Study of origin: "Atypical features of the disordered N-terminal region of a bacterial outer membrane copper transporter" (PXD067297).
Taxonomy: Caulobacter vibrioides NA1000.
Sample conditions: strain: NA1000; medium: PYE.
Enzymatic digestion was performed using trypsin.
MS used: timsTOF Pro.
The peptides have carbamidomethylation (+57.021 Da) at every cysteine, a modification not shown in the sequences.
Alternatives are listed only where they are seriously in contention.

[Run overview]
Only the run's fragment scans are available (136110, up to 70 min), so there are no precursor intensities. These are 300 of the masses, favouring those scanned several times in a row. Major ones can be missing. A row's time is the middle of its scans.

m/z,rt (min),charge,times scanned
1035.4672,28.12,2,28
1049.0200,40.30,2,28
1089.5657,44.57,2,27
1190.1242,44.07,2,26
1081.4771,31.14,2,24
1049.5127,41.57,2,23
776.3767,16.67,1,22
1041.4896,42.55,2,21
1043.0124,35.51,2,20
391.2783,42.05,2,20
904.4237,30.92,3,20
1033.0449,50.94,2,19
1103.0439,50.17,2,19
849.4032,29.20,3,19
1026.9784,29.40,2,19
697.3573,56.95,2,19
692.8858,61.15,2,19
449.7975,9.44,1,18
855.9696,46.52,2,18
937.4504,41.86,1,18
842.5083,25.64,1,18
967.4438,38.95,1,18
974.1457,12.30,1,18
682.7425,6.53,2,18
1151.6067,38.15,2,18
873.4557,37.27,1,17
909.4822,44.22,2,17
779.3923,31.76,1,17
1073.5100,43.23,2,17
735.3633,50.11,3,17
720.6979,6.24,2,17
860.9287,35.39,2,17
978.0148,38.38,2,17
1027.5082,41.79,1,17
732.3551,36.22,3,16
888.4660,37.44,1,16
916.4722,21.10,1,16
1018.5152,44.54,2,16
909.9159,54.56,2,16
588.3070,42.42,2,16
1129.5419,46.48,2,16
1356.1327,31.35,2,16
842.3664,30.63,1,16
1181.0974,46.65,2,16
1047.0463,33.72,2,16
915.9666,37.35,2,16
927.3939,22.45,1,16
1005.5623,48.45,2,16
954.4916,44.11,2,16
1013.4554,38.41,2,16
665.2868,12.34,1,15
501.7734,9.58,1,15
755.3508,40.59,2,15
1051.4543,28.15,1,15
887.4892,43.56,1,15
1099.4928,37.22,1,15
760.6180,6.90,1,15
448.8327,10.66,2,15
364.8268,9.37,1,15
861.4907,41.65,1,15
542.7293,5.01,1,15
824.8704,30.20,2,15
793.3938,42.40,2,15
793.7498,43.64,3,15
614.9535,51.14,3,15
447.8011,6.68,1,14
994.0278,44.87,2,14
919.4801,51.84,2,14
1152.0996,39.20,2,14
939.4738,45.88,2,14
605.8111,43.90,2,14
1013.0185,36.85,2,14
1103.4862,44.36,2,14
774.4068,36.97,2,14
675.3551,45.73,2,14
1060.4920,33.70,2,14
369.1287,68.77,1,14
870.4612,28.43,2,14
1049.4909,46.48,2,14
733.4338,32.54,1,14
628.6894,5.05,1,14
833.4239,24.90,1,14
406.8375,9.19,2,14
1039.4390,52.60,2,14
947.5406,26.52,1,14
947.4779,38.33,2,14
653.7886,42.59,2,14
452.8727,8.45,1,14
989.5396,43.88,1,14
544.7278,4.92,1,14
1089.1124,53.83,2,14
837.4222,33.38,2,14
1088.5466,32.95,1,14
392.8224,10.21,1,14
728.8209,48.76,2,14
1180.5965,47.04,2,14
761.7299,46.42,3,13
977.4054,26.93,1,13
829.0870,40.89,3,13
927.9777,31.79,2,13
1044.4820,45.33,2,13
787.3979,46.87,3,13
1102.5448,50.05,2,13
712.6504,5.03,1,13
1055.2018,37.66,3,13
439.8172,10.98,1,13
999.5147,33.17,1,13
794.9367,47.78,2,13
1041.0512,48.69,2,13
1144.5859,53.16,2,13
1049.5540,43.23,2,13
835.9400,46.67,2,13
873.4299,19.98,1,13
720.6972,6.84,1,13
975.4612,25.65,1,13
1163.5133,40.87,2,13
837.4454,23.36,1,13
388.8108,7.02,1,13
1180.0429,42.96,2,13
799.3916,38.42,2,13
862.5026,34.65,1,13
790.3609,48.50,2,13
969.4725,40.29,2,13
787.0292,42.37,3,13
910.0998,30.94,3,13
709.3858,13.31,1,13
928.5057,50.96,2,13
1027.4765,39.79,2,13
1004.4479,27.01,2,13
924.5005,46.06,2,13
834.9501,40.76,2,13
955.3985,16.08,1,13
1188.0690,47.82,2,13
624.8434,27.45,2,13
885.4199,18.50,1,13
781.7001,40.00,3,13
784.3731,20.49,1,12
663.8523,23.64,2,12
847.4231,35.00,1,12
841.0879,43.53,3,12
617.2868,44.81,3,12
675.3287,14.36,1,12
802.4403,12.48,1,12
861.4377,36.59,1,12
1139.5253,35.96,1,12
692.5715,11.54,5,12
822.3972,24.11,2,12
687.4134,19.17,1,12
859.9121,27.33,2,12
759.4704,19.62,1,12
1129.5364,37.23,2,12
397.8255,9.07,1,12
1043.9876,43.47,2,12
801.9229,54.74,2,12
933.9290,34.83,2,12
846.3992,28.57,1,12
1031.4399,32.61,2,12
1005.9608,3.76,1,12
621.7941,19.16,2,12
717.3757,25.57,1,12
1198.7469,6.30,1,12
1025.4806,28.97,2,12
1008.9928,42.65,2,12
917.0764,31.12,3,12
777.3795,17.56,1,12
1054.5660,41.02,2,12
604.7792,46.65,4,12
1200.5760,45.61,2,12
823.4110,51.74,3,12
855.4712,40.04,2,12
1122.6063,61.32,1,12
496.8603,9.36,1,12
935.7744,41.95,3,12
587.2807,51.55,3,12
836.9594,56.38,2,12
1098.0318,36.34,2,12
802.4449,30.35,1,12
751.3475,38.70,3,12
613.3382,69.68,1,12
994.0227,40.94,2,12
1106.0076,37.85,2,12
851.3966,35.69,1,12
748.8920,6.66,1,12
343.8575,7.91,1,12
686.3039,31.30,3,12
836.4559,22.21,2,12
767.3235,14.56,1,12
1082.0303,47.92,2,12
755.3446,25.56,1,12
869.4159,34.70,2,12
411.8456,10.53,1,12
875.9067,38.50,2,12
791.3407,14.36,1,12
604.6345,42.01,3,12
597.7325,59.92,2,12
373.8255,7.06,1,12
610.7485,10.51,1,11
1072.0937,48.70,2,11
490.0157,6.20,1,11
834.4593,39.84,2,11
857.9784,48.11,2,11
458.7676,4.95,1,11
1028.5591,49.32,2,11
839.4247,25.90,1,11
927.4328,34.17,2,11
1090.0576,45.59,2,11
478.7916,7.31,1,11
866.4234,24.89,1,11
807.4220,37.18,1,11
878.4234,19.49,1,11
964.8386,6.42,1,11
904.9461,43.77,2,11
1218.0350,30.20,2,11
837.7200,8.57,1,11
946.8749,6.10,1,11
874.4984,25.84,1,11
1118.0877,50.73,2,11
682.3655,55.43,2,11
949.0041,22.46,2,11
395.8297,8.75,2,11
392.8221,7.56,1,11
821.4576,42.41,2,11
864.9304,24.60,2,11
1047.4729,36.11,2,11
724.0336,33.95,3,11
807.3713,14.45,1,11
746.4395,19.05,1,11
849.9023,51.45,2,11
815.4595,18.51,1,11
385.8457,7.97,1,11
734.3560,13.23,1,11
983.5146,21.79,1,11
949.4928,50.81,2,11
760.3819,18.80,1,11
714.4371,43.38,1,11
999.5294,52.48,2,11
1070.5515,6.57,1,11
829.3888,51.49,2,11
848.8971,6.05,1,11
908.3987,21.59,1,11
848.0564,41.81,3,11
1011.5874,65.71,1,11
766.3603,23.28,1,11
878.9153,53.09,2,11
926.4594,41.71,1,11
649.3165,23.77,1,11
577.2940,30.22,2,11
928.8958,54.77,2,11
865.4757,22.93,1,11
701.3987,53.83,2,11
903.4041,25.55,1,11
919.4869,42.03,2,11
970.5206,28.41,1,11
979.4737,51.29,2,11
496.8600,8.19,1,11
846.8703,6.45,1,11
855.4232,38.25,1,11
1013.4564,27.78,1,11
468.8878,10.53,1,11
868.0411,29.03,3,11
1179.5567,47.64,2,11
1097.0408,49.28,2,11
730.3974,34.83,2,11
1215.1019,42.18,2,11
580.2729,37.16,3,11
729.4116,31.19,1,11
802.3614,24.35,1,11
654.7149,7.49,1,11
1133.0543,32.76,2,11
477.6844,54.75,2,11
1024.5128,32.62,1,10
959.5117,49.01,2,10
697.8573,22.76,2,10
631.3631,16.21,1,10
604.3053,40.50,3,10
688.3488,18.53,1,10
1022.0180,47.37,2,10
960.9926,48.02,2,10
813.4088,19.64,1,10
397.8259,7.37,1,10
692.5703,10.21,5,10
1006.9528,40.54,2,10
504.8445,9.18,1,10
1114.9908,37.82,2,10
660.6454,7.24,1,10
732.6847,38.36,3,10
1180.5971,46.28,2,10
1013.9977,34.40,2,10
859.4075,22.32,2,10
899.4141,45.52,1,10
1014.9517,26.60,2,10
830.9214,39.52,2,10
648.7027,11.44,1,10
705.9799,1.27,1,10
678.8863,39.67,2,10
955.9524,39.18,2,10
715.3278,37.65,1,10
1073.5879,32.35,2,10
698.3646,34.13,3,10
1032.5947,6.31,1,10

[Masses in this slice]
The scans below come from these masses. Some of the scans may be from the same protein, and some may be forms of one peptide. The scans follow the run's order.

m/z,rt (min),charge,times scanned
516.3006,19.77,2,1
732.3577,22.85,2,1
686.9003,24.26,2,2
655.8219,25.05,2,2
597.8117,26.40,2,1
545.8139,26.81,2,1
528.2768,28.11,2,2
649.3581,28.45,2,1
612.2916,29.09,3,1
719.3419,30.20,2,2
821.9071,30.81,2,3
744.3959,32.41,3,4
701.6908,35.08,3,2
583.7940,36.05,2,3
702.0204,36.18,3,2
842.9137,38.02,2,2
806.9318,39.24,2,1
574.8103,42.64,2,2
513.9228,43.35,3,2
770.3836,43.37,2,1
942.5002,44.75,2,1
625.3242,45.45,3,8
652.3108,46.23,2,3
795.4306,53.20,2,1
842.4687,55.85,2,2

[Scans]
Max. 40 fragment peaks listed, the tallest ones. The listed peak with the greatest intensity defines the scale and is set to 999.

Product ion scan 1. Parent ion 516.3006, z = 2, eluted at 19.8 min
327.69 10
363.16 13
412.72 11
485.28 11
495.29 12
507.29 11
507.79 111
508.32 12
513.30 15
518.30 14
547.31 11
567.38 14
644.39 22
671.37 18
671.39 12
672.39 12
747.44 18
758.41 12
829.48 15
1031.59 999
Possible peptides:
1) RQSLSVSVR (prob. 0.80)
From: Zn-dependent protease family protein (CCNA_00311, A0A0H3C495), if the peptide is right
Peaks accounted for: b4 485.28; precursor-H2O^2 507.29; precursor-NH3^2 507.79; y5 547.31; b6 671.39; y7 747.44; b7 758.41; precursor 1031.59

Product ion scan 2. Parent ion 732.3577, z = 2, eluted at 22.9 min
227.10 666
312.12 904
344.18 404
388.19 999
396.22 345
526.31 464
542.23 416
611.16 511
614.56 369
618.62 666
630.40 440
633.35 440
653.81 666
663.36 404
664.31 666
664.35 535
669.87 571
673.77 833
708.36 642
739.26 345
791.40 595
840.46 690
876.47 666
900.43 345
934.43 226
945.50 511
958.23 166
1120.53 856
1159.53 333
Possible peptides:
1) HEPVTVQGSGQPLD (prob. 0.70)
From: Lipoprotein (CCNA_02597, A0A0H3C9H7), if the peptide is right
Peaks accounted for: y3 344.18; b6 663.36; b7 791.40; y9 900.43; b11 1120.53

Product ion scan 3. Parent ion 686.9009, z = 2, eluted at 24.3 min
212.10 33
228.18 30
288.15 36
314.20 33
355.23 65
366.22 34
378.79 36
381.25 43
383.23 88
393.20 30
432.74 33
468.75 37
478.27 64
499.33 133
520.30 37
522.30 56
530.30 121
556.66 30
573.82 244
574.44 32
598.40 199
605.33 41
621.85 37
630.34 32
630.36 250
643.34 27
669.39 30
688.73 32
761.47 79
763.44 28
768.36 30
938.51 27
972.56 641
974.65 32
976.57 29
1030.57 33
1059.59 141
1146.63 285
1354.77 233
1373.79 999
Possible peptides:
1) ILSSPNYVRPVK (prob. 0.99)
From: Cytochrome P450 family protein (CCNA_03092, A0A0H3CCC4)
Peaks accounted for: b4-H2O 383.23; y8-NH3^2 478.27; y4 499.33; y9^2 530.30; y10^2 573.82; y5 598.40; b11-NH3^2 605.33; y11-NH3^2 621.85; int PNYVR 630.34; y11^2 630.36; y6 761.47; y8 972.56; b9 1030.57; y9 1059.59; y10 1146.63

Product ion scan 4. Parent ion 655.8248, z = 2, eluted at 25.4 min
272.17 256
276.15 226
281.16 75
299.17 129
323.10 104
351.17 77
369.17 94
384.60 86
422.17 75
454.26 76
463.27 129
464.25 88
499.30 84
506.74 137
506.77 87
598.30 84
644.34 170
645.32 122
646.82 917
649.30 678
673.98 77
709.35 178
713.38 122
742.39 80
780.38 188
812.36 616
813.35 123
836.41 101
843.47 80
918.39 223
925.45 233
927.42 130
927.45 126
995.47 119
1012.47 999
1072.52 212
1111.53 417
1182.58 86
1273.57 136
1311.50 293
Possible peptides:
1) QAVSLYCNVEK (prob. 0.99)
From: L-threonine dehydratase catabolic TdcB (CCNA_03750, A0A0H3CE74)
Peaks accounted for: y2 276.15; b3-H2O 281.16; b3 299.17; y8^2 506.74; b6-H2O 644.34; b6-NH3 645.32; precursor-H2O^2 646.82; y5 649.30; y6 812.36; y7 925.45; y8 1012.47; y9 1111.53; y10 1182.58

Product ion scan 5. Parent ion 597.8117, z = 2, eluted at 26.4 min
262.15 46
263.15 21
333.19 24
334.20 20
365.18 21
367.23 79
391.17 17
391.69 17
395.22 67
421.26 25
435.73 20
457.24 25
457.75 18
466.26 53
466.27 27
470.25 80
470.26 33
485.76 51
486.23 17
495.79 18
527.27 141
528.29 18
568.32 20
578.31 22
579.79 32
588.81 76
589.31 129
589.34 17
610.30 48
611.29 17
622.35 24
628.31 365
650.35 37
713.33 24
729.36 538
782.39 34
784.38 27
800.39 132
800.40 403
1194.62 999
Possible peptides:
1) [Gln->pyro-Glu]-QLGLATTGHASR (prob. 0.99)
From: Zn-dependent protease family protein (CCNA_00311, A0A0H3C495)
Peaks accounted for: y2 262.15; y3 333.19; y7^2 365.18; a4 367.23; y8-H2O^2 391.69; b4 395.22; y9^2 457.24; b5 466.26; y4 470.25; y10^2 485.76; y5 527.27; precursor-H2O^2 588.81; precursor-NH3^2 589.31; y6-H2O 610.30; y6-NH3 611.29; y6 628.31; b7-H2O 650.35; y7 729.36; y8-H2O 782.39; y8 800.40; precursor 1194.62

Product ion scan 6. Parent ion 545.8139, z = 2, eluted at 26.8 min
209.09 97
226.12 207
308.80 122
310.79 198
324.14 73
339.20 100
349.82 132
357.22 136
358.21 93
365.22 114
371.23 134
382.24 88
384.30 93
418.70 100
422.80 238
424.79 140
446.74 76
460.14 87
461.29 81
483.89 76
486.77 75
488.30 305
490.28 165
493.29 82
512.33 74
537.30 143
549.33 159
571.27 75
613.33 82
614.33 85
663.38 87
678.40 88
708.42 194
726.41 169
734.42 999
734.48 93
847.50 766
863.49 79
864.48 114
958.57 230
Possible peptides:
1) DKLGQAIFAK (prob. 0.99)
From: Zn-dependent protease family protein (CCNA_00311, A0A0H3C495)
Peaks accounted for: b2-H2O 226.12; y6^2 339.20; y3 365.22; y9^2 488.30; precursor-NH3^2 537.30; y5 549.33; b6 613.33; b7 726.41; y7 734.42; y8 847.50; y9-NH3 958.57

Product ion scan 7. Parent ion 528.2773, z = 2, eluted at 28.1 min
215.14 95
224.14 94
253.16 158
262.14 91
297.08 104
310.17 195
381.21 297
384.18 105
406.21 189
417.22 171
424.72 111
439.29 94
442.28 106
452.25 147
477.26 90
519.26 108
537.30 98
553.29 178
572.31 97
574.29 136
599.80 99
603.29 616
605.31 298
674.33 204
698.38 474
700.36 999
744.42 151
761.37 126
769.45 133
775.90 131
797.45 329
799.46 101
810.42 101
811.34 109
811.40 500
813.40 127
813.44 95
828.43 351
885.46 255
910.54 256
Possible peptides:
1) NLQFTAAYK (prob. 0.99)
From: L-threonine dehydratase catabolic TdcB (CCNA_03750, A0A0H3CE74)
Peaks accounted for: y3 381.21; y7-NH3^2 406.21; y4 452.25; y5 553.29; y6 700.36; y7-H2O 810.42; y7-NH3 811.40; y7 828.43

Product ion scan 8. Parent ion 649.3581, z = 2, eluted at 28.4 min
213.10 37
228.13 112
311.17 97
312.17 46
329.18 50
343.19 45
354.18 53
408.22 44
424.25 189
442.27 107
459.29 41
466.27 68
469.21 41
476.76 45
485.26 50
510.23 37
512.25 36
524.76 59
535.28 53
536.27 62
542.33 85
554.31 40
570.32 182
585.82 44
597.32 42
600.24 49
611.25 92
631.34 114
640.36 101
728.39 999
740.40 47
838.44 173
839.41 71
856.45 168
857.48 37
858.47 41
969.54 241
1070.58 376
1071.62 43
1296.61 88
Possible peptides:
1) NLTLQPGAQDLK (prob. 0.90)
From: Zn-dependent protease family protein (CCNA_00311, A0A0H3C495)
Peaks accounted for: b3-H2O 311.17; b3 329.18; int QPGA 354.18; b4-H2O 424.25; b4 442.27; y9-NH3^2 476.76; y9^2 485.26; a5 542.33; b5 570.32; y6 631.34; precursor-H2O^2 640.36; y7 728.39; y8-H2O 838.44; y8-NH3 839.41; y8 856.45; y9 969.54; y10 1070.58

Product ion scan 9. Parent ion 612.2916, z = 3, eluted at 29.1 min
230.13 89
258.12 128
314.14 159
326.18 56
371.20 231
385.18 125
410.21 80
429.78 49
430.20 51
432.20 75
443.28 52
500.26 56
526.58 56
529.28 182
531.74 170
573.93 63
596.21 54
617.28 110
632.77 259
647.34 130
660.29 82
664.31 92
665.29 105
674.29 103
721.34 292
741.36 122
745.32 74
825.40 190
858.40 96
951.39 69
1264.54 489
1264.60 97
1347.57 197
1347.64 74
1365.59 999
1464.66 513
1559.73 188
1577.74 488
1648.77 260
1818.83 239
Possible peptides:
1) WALVTSDGFHGAHAATGH (prob. 0.99)
From: Zn-dependent protease family protein (CCNA_00311, A0A0H3C495)
Peaks accounted for: a2 230.13; b2 258.12; y3 314.14; b3 371.20; y4 385.18; y16^3 526.58; y11^2 531.74; y13^2 632.77; y7 664.31; y14-H2O^2 674.29; y8 721.34; y9 858.40; y13 1264.54; y14-H2O 1347.57; y14 1365.59; y15 1464.66; y16-H2O 1559.73; y16 1577.74; y17 1648.77

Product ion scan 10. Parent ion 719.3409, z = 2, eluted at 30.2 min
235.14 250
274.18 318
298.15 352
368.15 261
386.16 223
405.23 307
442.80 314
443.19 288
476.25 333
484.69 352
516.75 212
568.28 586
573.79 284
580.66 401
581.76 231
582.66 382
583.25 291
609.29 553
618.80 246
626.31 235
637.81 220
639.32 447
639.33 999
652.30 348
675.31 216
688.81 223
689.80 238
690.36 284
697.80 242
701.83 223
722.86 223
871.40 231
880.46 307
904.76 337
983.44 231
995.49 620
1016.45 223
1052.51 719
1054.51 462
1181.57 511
Possible peptides:
1) ADAQGDQLAYMVR (prob. 0.99)
From: Cytochrome P450 family protein (CCNA_03092, A0A0H3CCC4)
Peaks accounted for: y2 274.18; b4-H2O 368.15; b4 386.16; y3 405.23; b5 443.19; y4 568.28; y11^2 626.31; y5 639.33; y12-NH3^2 675.31; y7 880.46; y8 995.49; b10-NH3 1016.45; y9 1052.51

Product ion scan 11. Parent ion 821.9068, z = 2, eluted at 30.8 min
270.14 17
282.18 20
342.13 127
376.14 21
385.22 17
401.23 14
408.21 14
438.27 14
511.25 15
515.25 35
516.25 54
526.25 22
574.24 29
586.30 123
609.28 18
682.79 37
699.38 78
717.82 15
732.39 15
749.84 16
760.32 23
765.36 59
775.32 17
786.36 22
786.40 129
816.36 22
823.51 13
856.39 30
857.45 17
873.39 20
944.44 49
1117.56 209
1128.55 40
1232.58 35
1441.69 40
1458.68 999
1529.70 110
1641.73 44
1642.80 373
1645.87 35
Possible peptides:
1) LAPEDPYASLAPQDR (prob. 0.99)
From: Zn-dependent protease family protein (CCNA_00311, A0A0H3C495)
Peaks accounted for: b3 282.18; int PED 342.13; y4 515.25; b5 526.25; y5 586.30; y6 699.38; y14^2 765.36; b7 786.36; y7 786.40; y8 857.45; b9 944.44; y10 1117.56; b11 1128.55; y11 1232.58; y13 1458.68; y14 1529.70; precursor 1642.80

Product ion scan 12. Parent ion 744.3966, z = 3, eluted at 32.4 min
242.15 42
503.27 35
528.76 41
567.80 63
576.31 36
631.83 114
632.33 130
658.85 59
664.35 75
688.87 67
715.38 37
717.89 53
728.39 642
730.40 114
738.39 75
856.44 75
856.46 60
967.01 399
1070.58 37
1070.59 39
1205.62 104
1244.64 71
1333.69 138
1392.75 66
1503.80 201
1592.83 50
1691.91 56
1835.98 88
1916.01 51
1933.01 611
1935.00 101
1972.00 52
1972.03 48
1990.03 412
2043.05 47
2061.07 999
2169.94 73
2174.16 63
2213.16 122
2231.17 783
Relative to scan 8, the neutral mass is about 933.47 Da heavier. The peaks in common include scan 8's y7, y8 and y10. Shifted by that mass: scan 8's b5 to 1503.80 (b16 here).
Possible peptides:
1) GLAGPSGVSAHNLTLQPGAQDLK (prob. 0.99)
From: Zn-dependent protease family protein (CCNA_00311, A0A0H3C495)
Peaks accounted for: b3 242.15; y4 503.27; b14^2 631.83; b14^2+i 632.33; y13^2 717.89; y7 728.39; precursor-H2O^3 738.39; b19-NH3^2 856.44; y8 856.46; y19^2 967.01; y10 1070.58; b14-H2O 1244.64; b16 1503.80; y15 1592.83; y16 1691.91; y18 1835.98; y19-NH3 1916.01; y19 1933.01; b21 1972.00; y20-H2O 1972.03; y20 1990.03; y21-H2O 2043.05; y21 2061.07; y22 2174.16; precursor 2231.17

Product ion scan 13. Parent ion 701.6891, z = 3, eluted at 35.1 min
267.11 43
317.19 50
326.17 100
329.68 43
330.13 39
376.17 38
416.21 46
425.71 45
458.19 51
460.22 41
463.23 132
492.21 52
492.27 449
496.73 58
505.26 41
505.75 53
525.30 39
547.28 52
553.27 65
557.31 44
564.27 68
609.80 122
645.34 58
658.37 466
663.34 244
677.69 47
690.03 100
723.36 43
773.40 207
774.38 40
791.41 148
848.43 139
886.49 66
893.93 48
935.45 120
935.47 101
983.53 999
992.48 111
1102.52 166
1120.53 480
Possible peptides:
1) HEPVTVQGSGQPLDPLMAAR (prob. 0.99)
From: Lipoprotein (CCNA_02597, A0A0H3C9H7)
Peaks accounted for: b2 267.11; y3 317.19; y6^2 329.68; b8-NH3^2 416.21; b4 463.23; y9^2 492.27; b10^2 496.73; int PVTVQ 525.30; b5 564.27; b6-H2O 645.34; y6 658.37; b6 663.34; b14^2 723.36; y7 773.40; b7-NH3 774.38; b7 791.41; b8 848.43; y8 886.49; b17^2 893.93; b9 935.45; y9 983.53; b10 992.48; b11-H2O 1102.52; b11 1120.53

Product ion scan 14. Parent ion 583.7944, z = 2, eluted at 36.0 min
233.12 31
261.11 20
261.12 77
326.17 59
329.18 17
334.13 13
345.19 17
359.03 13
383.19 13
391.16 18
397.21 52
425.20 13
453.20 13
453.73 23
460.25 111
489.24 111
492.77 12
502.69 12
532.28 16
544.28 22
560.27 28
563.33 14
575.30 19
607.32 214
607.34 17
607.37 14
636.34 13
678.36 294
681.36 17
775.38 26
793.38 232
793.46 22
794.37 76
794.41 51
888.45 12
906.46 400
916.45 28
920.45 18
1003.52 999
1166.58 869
Possible peptides:
1) YPLDAFGVER (prob. 0.99)
From: Lipoprotein (CCNA_02597, A0A0H3C9H7)
Peaks accounted for: a2 233.12; b2 261.12; int PLD 326.17; int PLDA 397.21; y8^2 453.73; y4 460.25; b4 489.24; a5 532.28; int PLDAF 544.28; b5 560.27; y5 607.32; y6 678.36; y7-H2O 775.38; y7 793.38; y8-H2O 888.45; y8 906.46; y9 1003.52; precursor 1166.58

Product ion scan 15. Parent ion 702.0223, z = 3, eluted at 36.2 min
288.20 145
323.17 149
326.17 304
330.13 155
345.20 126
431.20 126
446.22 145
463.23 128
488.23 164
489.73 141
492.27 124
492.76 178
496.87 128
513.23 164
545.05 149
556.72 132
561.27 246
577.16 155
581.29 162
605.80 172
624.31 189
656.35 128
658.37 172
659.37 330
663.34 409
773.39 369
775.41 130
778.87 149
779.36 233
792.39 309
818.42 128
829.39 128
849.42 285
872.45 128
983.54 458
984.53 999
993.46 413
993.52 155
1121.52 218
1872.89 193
Against scan 13, this peptide measures about 1.00 Da heavier. The peaks in common include that scan's b4, b6, y6, y7, y9 and y9^2. Moved by the same mass: that scan's b8 to 849.42, b10 to 993.46, b11 to 1121.52.
Possible peptides:
1) HEPVTVQ[Deamidated]GSGQPLDPLMAAR (prob. 0.90)
From: Lipoprotein (CCNA_02597, A0A0H3C9H7)
Peaks accounted for: b6-H2O^2 323.17; y4-NH3 431.20; b4 463.23; b10-H2O^2 488.23; y9^2 492.27; b11^2 561.27; y6 658.37; b6 663.34; y7 773.39; b7 792.39; b8 849.42; y9 983.54; b10 993.46; b11 1121.52

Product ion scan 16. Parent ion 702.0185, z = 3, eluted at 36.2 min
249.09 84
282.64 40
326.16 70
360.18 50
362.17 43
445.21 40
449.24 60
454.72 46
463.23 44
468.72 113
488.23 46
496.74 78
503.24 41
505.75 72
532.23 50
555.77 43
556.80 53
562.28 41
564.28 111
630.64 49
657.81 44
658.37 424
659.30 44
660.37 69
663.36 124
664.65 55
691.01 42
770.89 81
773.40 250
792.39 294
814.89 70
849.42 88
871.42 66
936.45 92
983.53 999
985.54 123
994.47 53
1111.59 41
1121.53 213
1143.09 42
Same precursor as scan 15 and at about the same time. The peaks in common include that scan's b4, b6, b7, b8, b11, y6, y7 and y9.
Possible peptides:
1) HEPVTVQ[Deamidated]GSGQPLDPLMAAR (prob. 0.98)
From: Lipoprotein (CCNA_02597, A0A0H3C9H7)
Peaks accounted for: b5^2 282.64; b4-H2O 445.21; b4 463.23; b9^2 468.72; b10-H2O^2 488.23; b5 564.28; b13-NH3^2 657.81; y6 658.37; b6 663.36; y15^2 770.89; y7 773.40; b7 792.39; b8 849.42; b9 936.45; y9 983.53; y10 1111.59; b11 1121.53

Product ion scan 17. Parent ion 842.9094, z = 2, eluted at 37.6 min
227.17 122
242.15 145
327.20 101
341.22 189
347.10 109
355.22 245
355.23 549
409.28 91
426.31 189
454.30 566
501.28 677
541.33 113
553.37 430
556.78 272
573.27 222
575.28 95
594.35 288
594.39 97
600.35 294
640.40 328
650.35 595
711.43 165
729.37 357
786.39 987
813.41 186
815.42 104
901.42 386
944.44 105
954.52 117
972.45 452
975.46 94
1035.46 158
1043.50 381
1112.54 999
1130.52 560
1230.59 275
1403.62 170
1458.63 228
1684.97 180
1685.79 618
Possible peptides:
1) IIGCEPAMYPSFTAK (prob. 0.90)
From: L-threonine dehydratase catabolic TdcB (CCNA_03750, A0A0H3CE74)
Peaks accounted for: b2 227.17; int GCE 347.10; y10^2 556.78; b5 573.27; y6 650.35; y7 813.41; y8 944.44; b9 1035.46; y10 1112.54; y13 1458.63

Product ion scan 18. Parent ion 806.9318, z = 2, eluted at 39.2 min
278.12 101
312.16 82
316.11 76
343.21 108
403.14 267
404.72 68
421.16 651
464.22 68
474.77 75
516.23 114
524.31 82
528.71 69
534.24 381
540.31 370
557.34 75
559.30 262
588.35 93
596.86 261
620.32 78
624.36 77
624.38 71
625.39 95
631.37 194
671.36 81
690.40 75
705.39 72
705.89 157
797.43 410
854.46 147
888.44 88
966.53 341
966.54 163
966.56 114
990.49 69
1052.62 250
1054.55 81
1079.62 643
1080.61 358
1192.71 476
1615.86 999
Possible peptides:
1) SVRPIAGDGLLLSEGE (prob. 0.85)
From: Cytochrome P450 family protein (CCNA_03092, A0A0H3CCC4)
Peaks accounted for: y3-H2O 316.11; b3 343.21; y4-H2O 403.14; y4 421.16; b10-H2O^2 474.77; y5-H2O 516.23; y5 534.24; b11^2 540.31; b12-NH3^2 588.35; b12^2 596.86; b6 624.38; b13-H2O^2 631.37; b10 966.54; b11 1079.62; b12 1192.71

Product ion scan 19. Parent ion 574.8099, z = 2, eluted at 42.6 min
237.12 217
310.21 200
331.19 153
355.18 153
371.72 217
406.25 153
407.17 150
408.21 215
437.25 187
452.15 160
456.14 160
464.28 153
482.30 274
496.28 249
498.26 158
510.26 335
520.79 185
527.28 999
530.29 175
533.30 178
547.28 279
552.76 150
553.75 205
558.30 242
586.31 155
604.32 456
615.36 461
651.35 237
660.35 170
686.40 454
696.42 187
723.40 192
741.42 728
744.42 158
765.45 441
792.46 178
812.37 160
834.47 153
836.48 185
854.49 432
Possible peptides:
1) IASTTAPVIFE (prob. 0.45)
From: Zn-dependent protease family protein (CCNA_00311, A0A0H3C495), if the peptide is right
Peaks accounted for: y3 408.21; b6-H2O 527.28; y5-H2O 586.31; y5 604.32; b8-H2O 723.40; b8 741.42; b9-H2O 836.48; b9 854.49

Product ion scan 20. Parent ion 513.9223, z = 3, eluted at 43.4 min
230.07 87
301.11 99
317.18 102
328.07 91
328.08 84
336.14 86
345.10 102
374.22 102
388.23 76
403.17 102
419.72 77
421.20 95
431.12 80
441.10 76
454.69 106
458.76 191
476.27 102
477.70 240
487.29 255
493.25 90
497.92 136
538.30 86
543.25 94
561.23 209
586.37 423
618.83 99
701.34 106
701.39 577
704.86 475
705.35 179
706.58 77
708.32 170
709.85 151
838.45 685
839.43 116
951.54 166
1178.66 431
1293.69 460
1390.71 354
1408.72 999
Possible peptides:
1) MDDNLLHDVVAAAR (prob. 0.99)
From: Zn-dependent protease family protein (CCNA_00311, A0A0H3C495)
Peaks accounted for: int DDN 345.10; y4 388.23; y9^2 476.27; b8^2 477.70; y5 487.29; y6 586.37; y7 701.39; y13^2 704.86; y8 838.45; y9 951.54; y11 1178.66; y12 1293.69; y13-H2O 1390.71; y13 1408.72

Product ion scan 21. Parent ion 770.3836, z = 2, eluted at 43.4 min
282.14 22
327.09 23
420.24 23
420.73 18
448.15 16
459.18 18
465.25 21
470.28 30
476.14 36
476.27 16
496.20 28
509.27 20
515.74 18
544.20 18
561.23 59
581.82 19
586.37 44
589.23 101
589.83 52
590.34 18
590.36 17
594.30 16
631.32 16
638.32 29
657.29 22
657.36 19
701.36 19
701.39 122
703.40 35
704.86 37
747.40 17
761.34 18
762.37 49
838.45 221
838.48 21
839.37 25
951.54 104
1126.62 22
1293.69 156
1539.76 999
The same neutral mass as scan 20, in a different charge state and at about the same time. Recurring here: scan 20's y6, y7, y8, y9, y9^2, y12 and y13^2.
Possible peptides:
1) MDDNLLHDVVAAAR (prob. 0.99)
From: Zn-dependent protease family protein (CCNA_00311, A0A0H3C495)
Peaks accounted for: a4 448.15; int LHDV 465.25; y5-NH3 470.28; b4 476.14; y9^2 476.27; y6 586.37; b5 589.23; y11^2 589.83; y7 701.39; y13^2 704.86; y8 838.45; b7 839.37; y9 951.54; y12 1293.69; precursor 1539.76

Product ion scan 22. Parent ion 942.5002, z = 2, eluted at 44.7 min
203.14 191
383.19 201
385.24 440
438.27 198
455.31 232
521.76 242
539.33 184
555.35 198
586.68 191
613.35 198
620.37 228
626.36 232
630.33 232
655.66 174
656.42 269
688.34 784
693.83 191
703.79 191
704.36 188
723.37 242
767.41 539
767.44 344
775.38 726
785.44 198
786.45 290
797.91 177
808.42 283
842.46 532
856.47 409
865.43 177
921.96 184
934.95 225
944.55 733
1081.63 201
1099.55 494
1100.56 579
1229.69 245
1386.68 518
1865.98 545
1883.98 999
Possible peptides:
1) TAVLLGTEGPGLSPDVMAR (prob. 0.90)
From: 23S rRNA methyltransferase (CCNA_02399, A0A0H3C8Z3)
Peaks accounted for: b4 385.24; b6 555.35; y6 688.34; y14^2 693.83; b8-H2O 767.44; y7 775.38; b8 785.44; y16-H2O^2 797.91; b9 842.46; y17^2 856.47; y11 1099.55; y11+i 1100.56; y14 1386.68; precursor 1883.98

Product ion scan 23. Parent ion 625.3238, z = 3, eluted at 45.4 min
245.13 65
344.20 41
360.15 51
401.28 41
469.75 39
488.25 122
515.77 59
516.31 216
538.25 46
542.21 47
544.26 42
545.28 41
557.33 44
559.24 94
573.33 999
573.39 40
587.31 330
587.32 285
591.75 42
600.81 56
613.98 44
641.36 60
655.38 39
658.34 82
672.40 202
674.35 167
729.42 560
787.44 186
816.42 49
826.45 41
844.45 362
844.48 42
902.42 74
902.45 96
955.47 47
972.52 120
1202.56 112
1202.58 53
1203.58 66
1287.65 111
Possible peptides: unidentified

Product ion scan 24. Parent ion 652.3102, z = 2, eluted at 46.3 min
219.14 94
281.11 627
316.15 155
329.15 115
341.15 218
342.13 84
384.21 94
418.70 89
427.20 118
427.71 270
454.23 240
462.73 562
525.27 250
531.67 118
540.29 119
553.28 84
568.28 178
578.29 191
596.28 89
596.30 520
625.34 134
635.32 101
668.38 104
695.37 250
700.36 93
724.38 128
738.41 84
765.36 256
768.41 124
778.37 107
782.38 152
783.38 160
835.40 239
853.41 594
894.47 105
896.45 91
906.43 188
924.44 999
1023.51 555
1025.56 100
Possible peptides:
1) EGAAPDQLAAVFD (prob. 0.90)
From: Conserved hypothetical membrane protein (CCNA_00605, A0A0H3C669)
Peaks accounted for: y2 281.11; b4 329.15; int PDQ 341.15; int PDQL 454.23; int PDQLA 525.27; int PDQLAA 596.30; b8 782.38; b9-H2O 835.40; b9 853.41; a10 896.45; b10-H2O 906.43; b10 924.44; b11 1023.51

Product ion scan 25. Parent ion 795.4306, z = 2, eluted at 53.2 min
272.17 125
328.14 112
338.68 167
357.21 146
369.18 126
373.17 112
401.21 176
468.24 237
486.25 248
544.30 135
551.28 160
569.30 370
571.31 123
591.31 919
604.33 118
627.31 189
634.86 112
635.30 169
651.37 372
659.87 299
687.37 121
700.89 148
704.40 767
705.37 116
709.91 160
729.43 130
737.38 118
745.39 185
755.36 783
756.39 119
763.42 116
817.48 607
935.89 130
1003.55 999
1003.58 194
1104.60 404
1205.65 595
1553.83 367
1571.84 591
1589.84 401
Possible peptides:
1) DGVLTTWLLNTSAAK (prob. 0.99)
From: Zn-dependent protease family protein (CCNA_00311, A0A0H3C495)
Peaks accounted for: b5-H2O 468.24; b5 486.25; y10-NH3^2 544.30; b6-H2O 569.30; y6 591.31; y12^2 659.87; y13-NH3^2 700.89; y7 704.40; b7-H2O 755.36; y8 817.48; y9 1003.55; y10 1104.60; y11 1205.65; precursor 1589.84

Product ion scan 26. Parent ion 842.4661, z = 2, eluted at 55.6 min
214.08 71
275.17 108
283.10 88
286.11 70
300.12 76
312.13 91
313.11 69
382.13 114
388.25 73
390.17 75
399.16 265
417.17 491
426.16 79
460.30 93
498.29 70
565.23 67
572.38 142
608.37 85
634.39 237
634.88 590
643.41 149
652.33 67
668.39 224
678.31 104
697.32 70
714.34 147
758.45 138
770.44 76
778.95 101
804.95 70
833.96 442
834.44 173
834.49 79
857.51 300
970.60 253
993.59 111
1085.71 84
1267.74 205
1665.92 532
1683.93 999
Possible peptides:
1) GASNSPSLLVDALAIAGK (prob. 0.90)
From: Zn-dependent protease family protein (CCNA_00311, A0A0H3C495)
Peaks accounted for: y3 275.17; b4-H2O 312.13; b4-NH3 313.11; y4 388.25; b5-H2O 399.16; b5 417.17; y6 572.38; y13^2 634.39; y7 643.41; b8-NH3 697.32; b8 714.34; y8 758.45; y17-H2O^2 804.95; precursor-NH3^2 833.96; y9 857.51; y10 970.60; y13 1267.74; precursor 1683.93

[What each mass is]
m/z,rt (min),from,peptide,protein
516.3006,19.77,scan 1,RQSLSVSVR (uncertain),"Zn-dependent protease family protein (A0A0H3C495), if the peptide is right"
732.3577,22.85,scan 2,HEPVTVQGSGQPLD (uncertain),"Lipoprotein (A0A0H3C9H7), if the peptide is right"
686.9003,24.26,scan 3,ILSSPNYVRPVK,Cytochrome P450 family protein (A0A0H3CCC4)
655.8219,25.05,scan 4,QAVSLYCNVEK,L-threonine dehydratase catabolic TdcB (A0A0H3CE74)
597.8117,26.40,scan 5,[Gln->pyro-Glu]-QLGLATTGHASR,Zn-dependent protease family protein (A0A0H3C495)
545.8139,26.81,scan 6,DKLGQAIFAK,Zn-dependent protease family protein (A0A0H3C495)
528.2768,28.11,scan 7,NLQFTAAYK,L-threonine dehydratase catabolic TdcB (A0A0H3CE74)
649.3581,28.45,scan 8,NLTLQPGAQDLK,Zn-dependent protease family protein (A0A0H3C495)
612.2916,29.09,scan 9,WALVTSDGFHGAHAATGH,Zn-dependent protease family protein (A0A0H3C495)
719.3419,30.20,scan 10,ADAQGDQLAYMVR,Cytochrome P450 family protein (A0A0H3CCC4)
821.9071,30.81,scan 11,LAPEDPYASLAPQDR,Zn-dependent protease family protein (A0A0H3C495)
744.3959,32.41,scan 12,GLAGPSGVSAHNLTLQPGAQDLK,Zn-dependent protease family protein (A0A0H3C495)
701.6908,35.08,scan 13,HEPVTVQGSGQPLDPLMAAR,Lipoprotein (A0A0H3C9H7)
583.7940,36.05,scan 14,YPLDAFGVER,Lipoprotein (A0A0H3C9H7)
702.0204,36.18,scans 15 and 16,HEPVTVQ[Deamidated]GSGQPLDPLMAAR,Lipoprotein (A0A0H3C9H7)
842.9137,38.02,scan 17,IIGCEPAMYPSFTAK,L-threonine dehydratase catabolic TdcB (A0A0H3CE74)
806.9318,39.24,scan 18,SVRPIAGDGLLLSEGE,Cytochrome P450 family protein (A0A0H3CCC4)
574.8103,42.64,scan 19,IASTTAPVIFE (only a guess),"Zn-dependent protease family protein (A0A0H3C495), if the peptide is right"
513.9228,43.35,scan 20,MDDNLLHDVVAAAR,Zn-dependent protease family protein (A0A0H3C495)
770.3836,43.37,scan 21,MDDNLLHDVVAAAR,Zn-dependent protease family protein (A0A0H3C495)
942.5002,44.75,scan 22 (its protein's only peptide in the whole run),TAVLLGTEGPGLSPDVMAR,23S rRNA methyltransferase (A0A0H3C8Z3) (rests on one peptide)
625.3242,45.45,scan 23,unknown,-
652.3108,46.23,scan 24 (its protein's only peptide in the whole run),EGAAPDQLAAVFD,Conserved hypothetical membrane protein (A0A0H3C669) (rests on one peptide)
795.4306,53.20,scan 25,DGVLTTWLLNTSAAK,Zn-dependent protease family protein (A0A0H3C495)
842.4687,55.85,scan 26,GASNSPSLLVDALAIAGK,Zn-dependent protease family protein (A0A0H3C495)

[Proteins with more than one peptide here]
- Scans 3, 10 and 18: 3 peptides of Cytochrome P450 family protein (CCNA_03092, A0A0H3CCC4). These scans cover residues 75-86, 90-105 and 170-182 of its 458 residues.
- Scans 4, 7 and 17: 3 peptides of L-threonine dehydratase catabolic TdcB (CCNA_03750, A0A0H3CE74). These scans cover residues 44-52, 199-213 and 260-270 of its 400 residues.
- Scans 5, 6, 8, 9, 11, 12, 20, 21, 25 and 26: 9 peptides of Zn-dependent protease family protein (CCNA_00311, A0A0H3C495). These scans cover residues 1-14, 87-101, 155-172, 263-272, 306-355 and 426-443 of its 443 residues. Scans 1 and 19 may belong here too.
- Scans 13, 14, 15 and 16: 2 peptides of Lipoprotein (CCNA_02597, A0A0H3C9H7). These scans cover residues 29-48 and 104-113 of its 126 residues. Scan 2 may belong here too.